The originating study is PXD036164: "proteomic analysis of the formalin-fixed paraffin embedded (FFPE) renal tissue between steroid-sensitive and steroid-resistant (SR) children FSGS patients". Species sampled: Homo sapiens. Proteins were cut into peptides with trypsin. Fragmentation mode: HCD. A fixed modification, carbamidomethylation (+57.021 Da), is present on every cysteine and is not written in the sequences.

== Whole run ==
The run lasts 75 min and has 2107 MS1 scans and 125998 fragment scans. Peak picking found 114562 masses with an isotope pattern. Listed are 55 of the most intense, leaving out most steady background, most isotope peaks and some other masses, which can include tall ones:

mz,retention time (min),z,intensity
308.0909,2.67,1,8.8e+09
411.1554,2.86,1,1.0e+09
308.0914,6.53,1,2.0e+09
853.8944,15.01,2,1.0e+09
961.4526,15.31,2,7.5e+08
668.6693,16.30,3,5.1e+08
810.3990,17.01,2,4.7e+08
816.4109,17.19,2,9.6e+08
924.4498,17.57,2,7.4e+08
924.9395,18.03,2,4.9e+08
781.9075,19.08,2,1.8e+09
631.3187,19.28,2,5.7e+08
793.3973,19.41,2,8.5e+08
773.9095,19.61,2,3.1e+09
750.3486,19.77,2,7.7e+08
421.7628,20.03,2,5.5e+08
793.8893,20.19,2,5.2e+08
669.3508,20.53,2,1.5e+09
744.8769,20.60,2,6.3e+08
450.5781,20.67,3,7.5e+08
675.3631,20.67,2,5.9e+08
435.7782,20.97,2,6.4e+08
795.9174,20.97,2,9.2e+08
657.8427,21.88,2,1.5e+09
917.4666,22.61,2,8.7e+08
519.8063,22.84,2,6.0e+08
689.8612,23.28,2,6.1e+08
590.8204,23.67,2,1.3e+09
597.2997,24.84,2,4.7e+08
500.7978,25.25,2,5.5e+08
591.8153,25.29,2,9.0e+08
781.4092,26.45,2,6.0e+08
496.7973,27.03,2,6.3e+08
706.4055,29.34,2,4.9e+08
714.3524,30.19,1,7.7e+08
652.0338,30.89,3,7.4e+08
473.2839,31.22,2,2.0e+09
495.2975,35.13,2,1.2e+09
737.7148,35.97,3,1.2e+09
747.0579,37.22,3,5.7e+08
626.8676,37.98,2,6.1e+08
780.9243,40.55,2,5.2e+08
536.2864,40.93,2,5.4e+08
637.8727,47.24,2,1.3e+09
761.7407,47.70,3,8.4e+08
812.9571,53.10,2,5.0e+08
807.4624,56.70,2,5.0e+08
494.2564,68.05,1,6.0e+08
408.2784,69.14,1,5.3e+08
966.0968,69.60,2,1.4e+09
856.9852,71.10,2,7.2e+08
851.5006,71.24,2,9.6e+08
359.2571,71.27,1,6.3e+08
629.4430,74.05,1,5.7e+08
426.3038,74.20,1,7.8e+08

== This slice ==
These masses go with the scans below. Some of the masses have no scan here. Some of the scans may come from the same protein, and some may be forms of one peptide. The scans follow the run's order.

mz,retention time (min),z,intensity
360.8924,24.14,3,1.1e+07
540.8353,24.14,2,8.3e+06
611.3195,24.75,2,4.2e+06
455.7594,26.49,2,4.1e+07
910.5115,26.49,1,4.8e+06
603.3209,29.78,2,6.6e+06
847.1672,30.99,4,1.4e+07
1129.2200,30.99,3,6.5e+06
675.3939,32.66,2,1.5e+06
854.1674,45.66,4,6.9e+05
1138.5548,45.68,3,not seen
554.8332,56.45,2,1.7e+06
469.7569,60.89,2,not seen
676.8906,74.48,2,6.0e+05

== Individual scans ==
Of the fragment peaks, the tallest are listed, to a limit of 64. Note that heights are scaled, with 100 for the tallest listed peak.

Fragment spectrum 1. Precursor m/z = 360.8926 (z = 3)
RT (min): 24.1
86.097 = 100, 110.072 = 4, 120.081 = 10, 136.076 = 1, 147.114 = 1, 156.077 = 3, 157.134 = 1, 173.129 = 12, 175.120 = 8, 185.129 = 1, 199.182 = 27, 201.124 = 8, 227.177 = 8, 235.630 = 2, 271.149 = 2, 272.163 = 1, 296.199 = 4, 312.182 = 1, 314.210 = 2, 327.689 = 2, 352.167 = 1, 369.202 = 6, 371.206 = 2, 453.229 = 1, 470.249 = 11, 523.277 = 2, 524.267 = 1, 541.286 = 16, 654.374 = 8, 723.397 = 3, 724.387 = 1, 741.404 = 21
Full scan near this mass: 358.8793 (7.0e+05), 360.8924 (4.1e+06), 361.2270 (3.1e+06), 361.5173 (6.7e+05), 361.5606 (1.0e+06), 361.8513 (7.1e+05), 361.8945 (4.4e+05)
Peptide call: ILISLATGHR
Estimated confidence: 99%
Not ruled out: none close
Source protein: Annexin A6 (ANXA6, P08133)
Fragment matches: 86.097 (immonium L/I), 199.182 (a2), 741.404 (y7), 541.286 (y5), 173.129 (int IS-CO), 470.249 (y4), 227.177 (b2), 201.124 (int IS), 175.120 (y1), 654.374 (y6), 369.202 (y3), 110.072 (immonium H), 296.199 (int LIS-H2O), 723.397 (y7-H2O), 371.206 (y7^2), 314.210 (int LIS), 523.277 (y5-H2O), 271.149 (y5^2), 327.689 (y6^2), 235.630 (y4^2), 724.387 (y7-NH3), 524.267 (y5-NH3), 272.163 (int SLA), 312.182 (y2), 185.129 (int LA), 157.134 (int LA-CO), 453.229 (y4-NH3)

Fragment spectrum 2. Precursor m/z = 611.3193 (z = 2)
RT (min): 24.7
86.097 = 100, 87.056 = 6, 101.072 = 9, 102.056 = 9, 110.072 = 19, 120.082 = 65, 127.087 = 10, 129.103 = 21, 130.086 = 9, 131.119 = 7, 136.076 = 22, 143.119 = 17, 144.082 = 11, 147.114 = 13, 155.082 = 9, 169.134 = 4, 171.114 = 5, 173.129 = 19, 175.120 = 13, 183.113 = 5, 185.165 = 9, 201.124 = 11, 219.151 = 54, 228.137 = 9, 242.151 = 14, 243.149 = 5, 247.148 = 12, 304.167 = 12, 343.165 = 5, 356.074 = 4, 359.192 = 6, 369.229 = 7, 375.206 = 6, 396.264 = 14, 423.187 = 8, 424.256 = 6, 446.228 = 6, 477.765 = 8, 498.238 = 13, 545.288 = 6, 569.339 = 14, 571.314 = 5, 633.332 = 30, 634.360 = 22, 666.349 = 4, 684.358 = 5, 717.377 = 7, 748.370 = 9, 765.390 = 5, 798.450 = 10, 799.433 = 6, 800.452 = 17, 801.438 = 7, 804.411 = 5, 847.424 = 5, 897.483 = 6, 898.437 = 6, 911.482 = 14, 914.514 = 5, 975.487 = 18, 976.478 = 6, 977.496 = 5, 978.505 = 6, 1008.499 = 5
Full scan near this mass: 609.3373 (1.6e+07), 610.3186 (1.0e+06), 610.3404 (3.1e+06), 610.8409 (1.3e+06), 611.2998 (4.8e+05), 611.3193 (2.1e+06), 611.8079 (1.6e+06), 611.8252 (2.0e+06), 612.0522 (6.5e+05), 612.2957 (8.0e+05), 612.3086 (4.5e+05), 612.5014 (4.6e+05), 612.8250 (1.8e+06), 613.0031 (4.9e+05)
Peptide call: FVGAVDPIM(+15.99)EK
Estimated confidence: 99%
Not ruled out: none close
Source protein: Argininosuccinate lyase (ASL, P04424)
Fragment matches: 86.097 (immonium L/I), 120.082 (immonium F), 219.151 (a2), 633.332 (y5), 129.103 (y1-H2O), 975.487 (y9), 143.119 (int AV-CO), 911.482 (y9-CH4SO), 147.114 (y1), 247.148 (b2), 304.167 (b3), 228.137 (int VGA), 748.370 (y6), 130.086 (y1-NH3), 102.056 (immonium E), 423.187 (y3), 799.433 (b8), 375.206 (b4), 359.192 (y3-CH4SO), 684.358 (y6-CH4SO), 847.424 (y7), 343.165 (int GAVD), 171.114 (int AV)

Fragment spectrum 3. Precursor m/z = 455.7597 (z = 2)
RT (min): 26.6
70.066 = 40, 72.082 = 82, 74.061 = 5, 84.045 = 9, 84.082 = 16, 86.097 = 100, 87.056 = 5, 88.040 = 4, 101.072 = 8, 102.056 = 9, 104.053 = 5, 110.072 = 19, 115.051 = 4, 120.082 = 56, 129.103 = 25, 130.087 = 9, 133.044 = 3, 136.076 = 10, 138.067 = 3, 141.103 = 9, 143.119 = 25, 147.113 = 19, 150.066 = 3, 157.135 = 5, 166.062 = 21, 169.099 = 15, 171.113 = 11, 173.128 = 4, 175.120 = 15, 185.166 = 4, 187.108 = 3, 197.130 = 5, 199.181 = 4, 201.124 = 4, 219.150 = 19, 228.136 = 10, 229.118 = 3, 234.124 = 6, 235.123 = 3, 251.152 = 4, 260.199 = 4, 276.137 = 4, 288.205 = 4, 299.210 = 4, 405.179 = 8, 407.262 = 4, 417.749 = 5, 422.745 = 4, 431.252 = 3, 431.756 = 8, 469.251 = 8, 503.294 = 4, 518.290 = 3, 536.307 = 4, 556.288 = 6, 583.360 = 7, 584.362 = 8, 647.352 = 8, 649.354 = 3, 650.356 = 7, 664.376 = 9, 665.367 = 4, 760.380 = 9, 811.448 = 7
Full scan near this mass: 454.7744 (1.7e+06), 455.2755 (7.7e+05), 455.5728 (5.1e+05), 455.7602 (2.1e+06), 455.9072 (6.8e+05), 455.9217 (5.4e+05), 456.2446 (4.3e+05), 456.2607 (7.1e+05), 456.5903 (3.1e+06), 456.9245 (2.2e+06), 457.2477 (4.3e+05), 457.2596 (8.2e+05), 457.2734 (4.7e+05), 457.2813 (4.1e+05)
Peptide call: VFQEFIK
Estimated confidence: 99%
Not ruled out: none close
Source protein: Annexin A6 (ANXA6, P08133)
Fragment matches: 86.097 (immonium L/I), 72.082 (immonium V), 120.082 (immonium F), 129.103 (y1-H2O), 147.113 (y1), 219.150 (a2), 84.082 (immonium K-NH3), 102.056 (immonium E), 84.045 (immonium E-H2O), 130.087 (y1-NH3), 664.376 (y5), 647.352 (y5-NH3), 101.072 (immonium Q), 405.179 (int FQE), 811.448 (y6), 536.307 (y4), 407.262 (y3), 260.199 (y2), 276.137 (int FQ), 518.290 (y4-H2O)

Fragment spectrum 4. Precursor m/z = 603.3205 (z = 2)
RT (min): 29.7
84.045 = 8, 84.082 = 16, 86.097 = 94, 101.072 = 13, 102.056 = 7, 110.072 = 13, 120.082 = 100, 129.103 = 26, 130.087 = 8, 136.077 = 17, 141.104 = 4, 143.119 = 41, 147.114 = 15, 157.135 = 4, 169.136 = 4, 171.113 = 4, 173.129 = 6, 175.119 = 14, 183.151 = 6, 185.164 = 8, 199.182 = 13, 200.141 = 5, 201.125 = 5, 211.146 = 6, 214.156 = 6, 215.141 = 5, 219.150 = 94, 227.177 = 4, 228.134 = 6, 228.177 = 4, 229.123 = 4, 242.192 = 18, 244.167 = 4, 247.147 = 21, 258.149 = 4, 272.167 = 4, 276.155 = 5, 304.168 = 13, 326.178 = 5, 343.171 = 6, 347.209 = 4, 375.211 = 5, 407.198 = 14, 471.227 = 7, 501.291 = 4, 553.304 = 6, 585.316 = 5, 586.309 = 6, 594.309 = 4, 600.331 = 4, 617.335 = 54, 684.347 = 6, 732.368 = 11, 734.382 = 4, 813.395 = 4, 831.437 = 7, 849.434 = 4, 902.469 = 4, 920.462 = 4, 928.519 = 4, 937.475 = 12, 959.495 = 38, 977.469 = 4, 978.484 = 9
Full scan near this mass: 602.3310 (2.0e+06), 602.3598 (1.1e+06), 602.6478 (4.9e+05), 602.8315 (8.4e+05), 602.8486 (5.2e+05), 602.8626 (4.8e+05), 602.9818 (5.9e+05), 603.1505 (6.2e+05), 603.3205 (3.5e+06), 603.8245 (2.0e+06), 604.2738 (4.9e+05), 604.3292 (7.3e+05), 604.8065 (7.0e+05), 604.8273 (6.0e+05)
Compared with scan 2, the neutral mass is about 16.00 Da lighter. The peaks in common include that scan's b2, b3, b4 and y1. Moved by the same mass: that scan's y3 to 407.198, y5 to 617.335, y6 to 732.368, y7 to 831.437, y9 to 959.495.
Peptide call: FVGAVDPIMEK
Estimated confidence: 99%
Not ruled out: none close
Source protein: Argininosuccinate lyase (ASL, P04424)
Fragment matches: 120.082 (immonium F), 219.150 (a2), 86.097 (immonium L/I), 617.335 (y5), 143.119 (int AV-CO), 959.495 (y9), 129.103 (y1-H2O), 247.147 (b2), 84.082 (immonium K-NH3), 147.114 (y1), 407.198 (y3), 304.168 (b3), 732.368 (y6), 84.045 (immonium E-H2O), 130.087 (y1-NH3), 102.056 (immonium E), 831.437 (y7), 211.146 (int PI), 183.151 (int PI-CO), 228.134 (int VGA), 375.211 (b4), 276.155 (y2), 902.469 (y8), 171.113 (int AV), 258.149 (y2-H2O), 594.309 (precursor-H2O^2), 347.209 (a4)

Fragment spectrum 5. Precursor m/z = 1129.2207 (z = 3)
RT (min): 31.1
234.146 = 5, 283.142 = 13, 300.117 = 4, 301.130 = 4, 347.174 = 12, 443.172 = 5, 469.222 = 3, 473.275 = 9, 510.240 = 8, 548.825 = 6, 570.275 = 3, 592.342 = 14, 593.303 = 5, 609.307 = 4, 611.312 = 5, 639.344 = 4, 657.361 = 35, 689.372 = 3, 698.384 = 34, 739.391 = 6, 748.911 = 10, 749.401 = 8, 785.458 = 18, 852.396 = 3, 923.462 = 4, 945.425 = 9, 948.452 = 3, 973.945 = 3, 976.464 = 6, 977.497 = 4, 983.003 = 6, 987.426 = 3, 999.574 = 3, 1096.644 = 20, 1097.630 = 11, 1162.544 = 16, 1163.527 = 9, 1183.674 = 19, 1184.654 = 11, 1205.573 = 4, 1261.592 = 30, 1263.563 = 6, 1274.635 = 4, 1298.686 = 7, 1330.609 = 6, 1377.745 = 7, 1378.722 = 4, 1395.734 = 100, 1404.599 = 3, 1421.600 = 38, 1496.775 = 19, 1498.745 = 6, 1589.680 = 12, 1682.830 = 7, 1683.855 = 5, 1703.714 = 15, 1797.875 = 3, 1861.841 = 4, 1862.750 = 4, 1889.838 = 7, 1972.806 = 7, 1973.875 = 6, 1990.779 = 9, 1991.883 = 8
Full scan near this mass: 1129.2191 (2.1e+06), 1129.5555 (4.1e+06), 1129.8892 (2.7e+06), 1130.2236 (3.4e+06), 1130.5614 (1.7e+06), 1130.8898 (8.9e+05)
Peptide call: AFQYVETHGEVCPANWTPDSPTIKPSPAASK
Estimated confidence: 99%
Not ruled out: none close
Source protein: Thioredoxin-dependent peroxide reductase, mitochondrial (PRDX3, P30048)
Fragment matches: 657.361 (y7), 698.384 (y14^2), 1261.592 (b11), 1096.644 (y11), 1183.674 (y12), 785.458 (y8), 592.342 (y12^2), 283.142 (int PAN), 347.174 (b3), 748.911 (y15^2), 473.275 (y5), 945.425 (b16^2), 510.240 (b4), 1377.745 (y14-H2O), 1889.838 (b16), 983.003 (y19^2), 548.825 (y11^2), 976.464 (b8), 1973.875 (b17-NH3), 234.146 (y2), 443.172 (int CPAN), 609.307 (b5), 1861.841 (a16), 301.130 (int NW), 1378.722 (y14-NH3), 639.344 (y7-H2O), 689.372 (y14-H2O^2), 570.275 (int PANWT), 987.426 (b17-NH3^2), 469.222 (int PANW), 1404.599 (b12-NH3)

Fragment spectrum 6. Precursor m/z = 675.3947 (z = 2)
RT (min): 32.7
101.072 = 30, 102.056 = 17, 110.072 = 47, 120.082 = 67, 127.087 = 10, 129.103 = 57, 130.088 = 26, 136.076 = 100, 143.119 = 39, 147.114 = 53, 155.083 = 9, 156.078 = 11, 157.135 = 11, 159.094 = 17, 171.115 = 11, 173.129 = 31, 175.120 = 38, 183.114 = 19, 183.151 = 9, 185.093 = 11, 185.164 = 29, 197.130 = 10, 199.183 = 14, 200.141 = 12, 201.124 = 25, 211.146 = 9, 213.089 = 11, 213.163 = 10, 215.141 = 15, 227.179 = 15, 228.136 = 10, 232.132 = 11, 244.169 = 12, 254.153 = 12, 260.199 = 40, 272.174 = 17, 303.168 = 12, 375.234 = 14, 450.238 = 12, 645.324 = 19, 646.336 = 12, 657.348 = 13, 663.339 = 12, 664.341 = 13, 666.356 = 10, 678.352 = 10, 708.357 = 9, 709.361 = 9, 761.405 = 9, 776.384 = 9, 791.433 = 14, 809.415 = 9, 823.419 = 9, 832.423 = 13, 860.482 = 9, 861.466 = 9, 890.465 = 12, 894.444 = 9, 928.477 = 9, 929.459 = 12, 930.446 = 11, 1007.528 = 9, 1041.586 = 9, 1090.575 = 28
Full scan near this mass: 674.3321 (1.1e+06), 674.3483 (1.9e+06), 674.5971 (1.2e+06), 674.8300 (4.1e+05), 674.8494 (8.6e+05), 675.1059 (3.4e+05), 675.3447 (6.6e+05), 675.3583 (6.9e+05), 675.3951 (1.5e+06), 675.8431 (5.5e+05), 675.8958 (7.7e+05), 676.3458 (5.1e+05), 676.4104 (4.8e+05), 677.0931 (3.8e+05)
Peptide call: SLYGK(+14.02)DLIADLK
Estimated confidence: 30%
Not ruled out: SLYGKD(+14.02)LIADLK (10%); another sequence or form (60%)
Source protein: Annexin A6 (ANXA6, P08133), if the peptide is right
Fragment matches, taking the likeliest candidate: 136.076 (immonium Y), 129.103 (y1-H2O), 147.114 (y1), 260.199 (y2), 173.129 (a2), 1090.575 (b10), 130.088 (y1-NH3), 201.124 (b2), 183.114 (b2-H2O), 791.433 (b7), 678.352 (b6)

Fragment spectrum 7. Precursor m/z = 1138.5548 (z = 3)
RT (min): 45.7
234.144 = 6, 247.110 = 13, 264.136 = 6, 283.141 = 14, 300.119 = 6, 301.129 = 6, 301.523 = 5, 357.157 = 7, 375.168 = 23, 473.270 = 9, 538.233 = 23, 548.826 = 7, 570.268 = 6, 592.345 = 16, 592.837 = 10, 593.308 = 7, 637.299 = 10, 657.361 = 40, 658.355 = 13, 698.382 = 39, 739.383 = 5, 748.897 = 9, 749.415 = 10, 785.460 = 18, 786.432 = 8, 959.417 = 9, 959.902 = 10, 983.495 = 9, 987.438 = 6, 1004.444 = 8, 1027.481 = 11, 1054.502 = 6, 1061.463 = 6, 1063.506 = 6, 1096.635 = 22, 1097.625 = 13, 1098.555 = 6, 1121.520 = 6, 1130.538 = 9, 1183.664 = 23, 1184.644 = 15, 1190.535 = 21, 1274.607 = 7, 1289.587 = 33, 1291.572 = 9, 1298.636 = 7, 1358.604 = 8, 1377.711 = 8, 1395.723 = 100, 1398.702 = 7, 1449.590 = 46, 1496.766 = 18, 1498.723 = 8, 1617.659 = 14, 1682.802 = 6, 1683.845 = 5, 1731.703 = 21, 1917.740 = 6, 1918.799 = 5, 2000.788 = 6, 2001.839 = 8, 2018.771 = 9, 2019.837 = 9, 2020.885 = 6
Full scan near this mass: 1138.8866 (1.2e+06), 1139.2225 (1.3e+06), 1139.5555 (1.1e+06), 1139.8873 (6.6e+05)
Relative to scan 5, the neutral mass is about 28.00 Da heavier. The peaks in common include scan 5's y7, y8, y11, y11^2, y12, y12^2, y14^2 and y15^2. Moved by the same mass: that scan's b3 to 375.168, b4 to 538.233, b5 to 637.299, b8 to 1004.444, b11 to 1289.587.
Peptide call: (+27.99)-AFQYVETHGEVCPANWTPDSPTIKPSPAASK
Estimated confidence: 70%
Not ruled out: another sequence or form (30%)
Source protein: Thioredoxin-dependent peroxide reductase, mitochondrial (PRDX3, P30048), if the peptide is right
Fragment matches: 1395.723 (y14), 1449.590 (b12), 657.361 (y7), 698.382 (y14^2), 1289.587 (b11), 538.233 (b4), 375.168 (b3), 1183.664 (y12), 1096.635 (y11), 785.460 (y8), 1496.766 (y15), 592.345 (y12^2), 283.141 (int PAN), 247.110 (b2), 637.299 (b5), 748.897 (y15^2), 959.417 (b16^2), 473.270 (y5), 1004.444 (b8), 1377.711 (y14-H2O), 2001.839 (b17-NH3), 357.157 (b3-H2O), 548.826 (y11^2), 570.268 (int PANWT), 300.119 (int PDS), 234.144 (y2), 1061.463 (b9), 1054.502 (y20-NH3^2), 987.438 (b8-NH3), 301.129 (int NW)

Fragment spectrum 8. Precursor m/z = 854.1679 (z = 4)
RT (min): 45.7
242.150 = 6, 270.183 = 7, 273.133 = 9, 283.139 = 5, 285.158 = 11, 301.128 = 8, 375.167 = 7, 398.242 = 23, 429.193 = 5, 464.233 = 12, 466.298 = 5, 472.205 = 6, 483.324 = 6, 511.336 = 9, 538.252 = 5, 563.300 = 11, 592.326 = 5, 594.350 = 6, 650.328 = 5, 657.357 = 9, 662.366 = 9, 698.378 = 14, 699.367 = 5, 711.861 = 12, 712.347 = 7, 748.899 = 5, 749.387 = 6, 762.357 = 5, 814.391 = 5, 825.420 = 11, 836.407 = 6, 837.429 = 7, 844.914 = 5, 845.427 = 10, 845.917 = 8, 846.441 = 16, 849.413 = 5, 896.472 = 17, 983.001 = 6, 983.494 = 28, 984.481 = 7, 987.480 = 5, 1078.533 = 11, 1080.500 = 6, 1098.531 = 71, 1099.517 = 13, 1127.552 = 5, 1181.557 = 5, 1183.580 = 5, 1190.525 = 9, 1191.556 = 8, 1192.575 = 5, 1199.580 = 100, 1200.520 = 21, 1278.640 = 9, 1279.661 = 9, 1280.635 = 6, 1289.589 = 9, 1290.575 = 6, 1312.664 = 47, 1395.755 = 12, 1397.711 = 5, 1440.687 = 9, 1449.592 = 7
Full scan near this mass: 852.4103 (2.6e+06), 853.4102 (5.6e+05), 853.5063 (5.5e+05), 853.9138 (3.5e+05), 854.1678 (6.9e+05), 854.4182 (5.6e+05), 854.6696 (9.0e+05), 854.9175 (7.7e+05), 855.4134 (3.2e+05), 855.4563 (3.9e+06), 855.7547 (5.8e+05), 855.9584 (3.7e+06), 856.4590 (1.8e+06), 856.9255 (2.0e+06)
Peptide call: no reliable match

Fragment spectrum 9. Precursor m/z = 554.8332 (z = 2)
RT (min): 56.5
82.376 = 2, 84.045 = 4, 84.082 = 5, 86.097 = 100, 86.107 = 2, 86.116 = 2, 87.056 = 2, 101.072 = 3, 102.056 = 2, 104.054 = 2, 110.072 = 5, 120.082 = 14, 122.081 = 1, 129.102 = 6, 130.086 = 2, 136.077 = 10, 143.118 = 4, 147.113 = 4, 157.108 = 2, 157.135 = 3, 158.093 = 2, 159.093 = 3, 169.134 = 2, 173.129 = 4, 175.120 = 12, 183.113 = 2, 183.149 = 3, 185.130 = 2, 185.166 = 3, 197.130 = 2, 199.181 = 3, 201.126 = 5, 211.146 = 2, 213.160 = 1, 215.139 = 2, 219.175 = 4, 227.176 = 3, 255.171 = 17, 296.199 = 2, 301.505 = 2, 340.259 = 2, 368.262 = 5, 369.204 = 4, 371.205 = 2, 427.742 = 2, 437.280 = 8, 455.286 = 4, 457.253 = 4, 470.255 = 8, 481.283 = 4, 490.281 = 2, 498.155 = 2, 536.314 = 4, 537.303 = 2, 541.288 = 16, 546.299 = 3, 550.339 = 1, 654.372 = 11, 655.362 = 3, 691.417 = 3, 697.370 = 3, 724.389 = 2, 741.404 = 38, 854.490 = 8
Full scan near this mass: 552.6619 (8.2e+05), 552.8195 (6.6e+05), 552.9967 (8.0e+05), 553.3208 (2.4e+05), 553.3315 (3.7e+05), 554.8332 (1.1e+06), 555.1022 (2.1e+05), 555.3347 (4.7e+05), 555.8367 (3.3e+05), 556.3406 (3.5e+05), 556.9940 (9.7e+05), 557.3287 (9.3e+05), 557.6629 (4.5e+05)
Against scan 1, the neutral mass is about 28.00 Da heavier. Recurring here: that scan's y1, y3, y4, y5, y6, y7 and y7^2. Shifted by that mass: that scan's b2 to 255.171.
Peptide call: (+27.99)-ILISLATGHR
Estimated confidence: 85%
Not ruled out: another sequence or form (15%)
Source protein: Annexin A6 (ANXA6, P08133)
Fragment matches: 86.097 (immonium L/I), 741.404 (y7), 255.171 (b2), 541.288 (y5), 175.120 (y1), 654.372 (y6), 854.490 (y8), 470.255 (y4), 437.280 (b4-H2O), 110.072 (immonium H), 368.262 (b3), 201.126 (int IS), 369.204 (y3), 173.129 (int IS-CO), 455.286 (b4), 227.176 (a2), 157.135 (int LA-CO), 427.742 (y8^2), 340.259 (a3), 158.093 (y1-NH3), 185.130 (int LA), 371.205 (y7^2), 183.113 (int IS-H2O), 157.108 (y1-H2O)

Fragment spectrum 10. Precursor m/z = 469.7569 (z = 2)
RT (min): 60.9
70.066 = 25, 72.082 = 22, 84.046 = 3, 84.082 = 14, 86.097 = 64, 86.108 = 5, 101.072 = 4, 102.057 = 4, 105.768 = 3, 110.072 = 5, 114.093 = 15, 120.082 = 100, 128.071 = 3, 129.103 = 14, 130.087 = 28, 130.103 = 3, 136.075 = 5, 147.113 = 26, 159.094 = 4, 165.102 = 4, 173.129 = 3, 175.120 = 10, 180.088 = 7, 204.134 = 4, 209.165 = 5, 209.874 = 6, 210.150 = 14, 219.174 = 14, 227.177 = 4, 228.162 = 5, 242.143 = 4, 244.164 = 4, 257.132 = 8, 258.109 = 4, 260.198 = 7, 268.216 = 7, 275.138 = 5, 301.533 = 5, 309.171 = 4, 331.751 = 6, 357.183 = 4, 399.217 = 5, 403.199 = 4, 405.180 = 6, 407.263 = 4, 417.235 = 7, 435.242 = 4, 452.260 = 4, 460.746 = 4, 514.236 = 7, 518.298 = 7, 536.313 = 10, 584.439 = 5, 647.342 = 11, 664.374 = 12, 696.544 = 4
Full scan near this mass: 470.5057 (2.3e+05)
Against scan 3, this peptide measures about 27.99 Da heavier. The peaks in common include scan 3's y1, y2, y3, y4 and y5.
Peptide call: (+27.99)-VFQEFIK
Estimated confidence: 90%
Not ruled out: none close
Source protein: Annexin A6 (ANXA6, P08133)
Fragment matches: 120.082 (immonium F), 86.097 (immonium L/I), 130.087 (y1-NH3), 147.113 (y1), 72.082 (immonium V), 129.103 (y1-H2O), 84.082 (immonium K-NH3), 664.374 (y5), 647.342 (y5-NH3), 536.313 (y4), 257.132 (b2-H2O), 514.236 (b4-H2O), 518.298 (y4-H2O), 260.198 (y2), 405.180 (int FQE), 275.138 (b2), 407.263 (y3), 460.746 (precursor-H2O^2), 258.109 (int QE), 101.072 (immonium Q), 102.057 (immonium E), 403.199 (b3), 128.071 (b1)

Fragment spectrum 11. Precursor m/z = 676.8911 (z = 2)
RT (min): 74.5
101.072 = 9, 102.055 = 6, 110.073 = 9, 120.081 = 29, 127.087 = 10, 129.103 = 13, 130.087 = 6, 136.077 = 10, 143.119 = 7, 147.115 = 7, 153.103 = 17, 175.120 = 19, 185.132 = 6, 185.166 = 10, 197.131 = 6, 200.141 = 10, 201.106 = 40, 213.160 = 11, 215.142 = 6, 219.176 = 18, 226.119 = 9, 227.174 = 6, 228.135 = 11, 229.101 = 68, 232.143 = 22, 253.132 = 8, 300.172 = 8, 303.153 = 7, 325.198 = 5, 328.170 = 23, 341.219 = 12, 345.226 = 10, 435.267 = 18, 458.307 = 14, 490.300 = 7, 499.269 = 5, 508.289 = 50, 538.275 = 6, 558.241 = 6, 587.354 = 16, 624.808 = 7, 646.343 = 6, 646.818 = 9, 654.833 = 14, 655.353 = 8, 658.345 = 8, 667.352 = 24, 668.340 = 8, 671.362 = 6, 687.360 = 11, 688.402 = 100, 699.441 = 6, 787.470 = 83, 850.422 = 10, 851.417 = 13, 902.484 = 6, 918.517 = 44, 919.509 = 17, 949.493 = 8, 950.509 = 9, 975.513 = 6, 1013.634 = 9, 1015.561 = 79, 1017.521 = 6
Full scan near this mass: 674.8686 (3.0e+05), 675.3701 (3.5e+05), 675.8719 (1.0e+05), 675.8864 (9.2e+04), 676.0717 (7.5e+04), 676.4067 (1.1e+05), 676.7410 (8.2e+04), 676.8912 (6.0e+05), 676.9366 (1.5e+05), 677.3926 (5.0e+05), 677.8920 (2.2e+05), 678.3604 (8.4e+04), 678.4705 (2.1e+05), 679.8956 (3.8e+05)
Peptide call: (-17.03)-QIIPMVTELIGR
Estimated confidence: 99%
Not ruled out: none close
Source protein: Mitochondrial ribosome-associated GTPase 1 (MTG1, Q9BT17)
Fragment matches: 688.402 (y6), 787.470 (y7), 1015.561 (y9), 229.101 (int PM), 508.289 (y9^2), 918.517 (y8), 201.106 (int PM-CO), 328.170 (int PMV), 232.143 (y2), 175.120 (y1), 435.267 (b4), 587.354 (y5), 458.307 (y4), 345.226 (y3), 101.072 (immonium Q), 102.055 (immonium E), 671.362 (y6-NH3), 197.131 (a2), 227.174 (int II), 499.269 (y9-H2O^2)

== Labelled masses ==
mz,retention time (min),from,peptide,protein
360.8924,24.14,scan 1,ILISLATGHR,ANXA6
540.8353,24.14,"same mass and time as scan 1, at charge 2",ILISLATGHR,ANXA6
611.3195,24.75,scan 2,FVGAVDPIM(+15.99)EK,ASL
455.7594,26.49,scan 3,VFQEFIK,ANXA6
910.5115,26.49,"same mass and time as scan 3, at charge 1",VFQEFIK,ANXA6
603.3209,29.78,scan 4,FVGAVDPIMEK,ASL
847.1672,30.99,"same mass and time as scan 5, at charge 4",AFQYVETHGEVCPANWTPDSPTIKPSPAASK,PRDX3
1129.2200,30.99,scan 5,AFQYVETHGEVCPANWTPDSPTIKPSPAASK,PRDX3
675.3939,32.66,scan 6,SLYGK(+14.02)DLIADLK (only a guess),"ANXA6, if the peptide is right"
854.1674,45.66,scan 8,unassigned,-
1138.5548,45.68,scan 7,(+27.99)-AFQYVETHGEVCPANWTPDSPTIKPSPAASK (uncertain),"PRDX3, if the peptide is right"
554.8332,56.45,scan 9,(+27.99)-ILISLATGHR,ANXA6
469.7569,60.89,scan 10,(+27.99)-VFQEFIK,ANXA6
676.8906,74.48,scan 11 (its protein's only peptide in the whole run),(-17.03)-QIIPMVTELIGR,MTG1 (rests on one peptide)

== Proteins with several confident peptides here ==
- Scans 1, 3, 9 and 10: 2 peptides of Annexin A6 (ANXA6, P08133). These scans cover residues 500-509 and 562-568 of its 673 residues. Scan 6 may belong here too.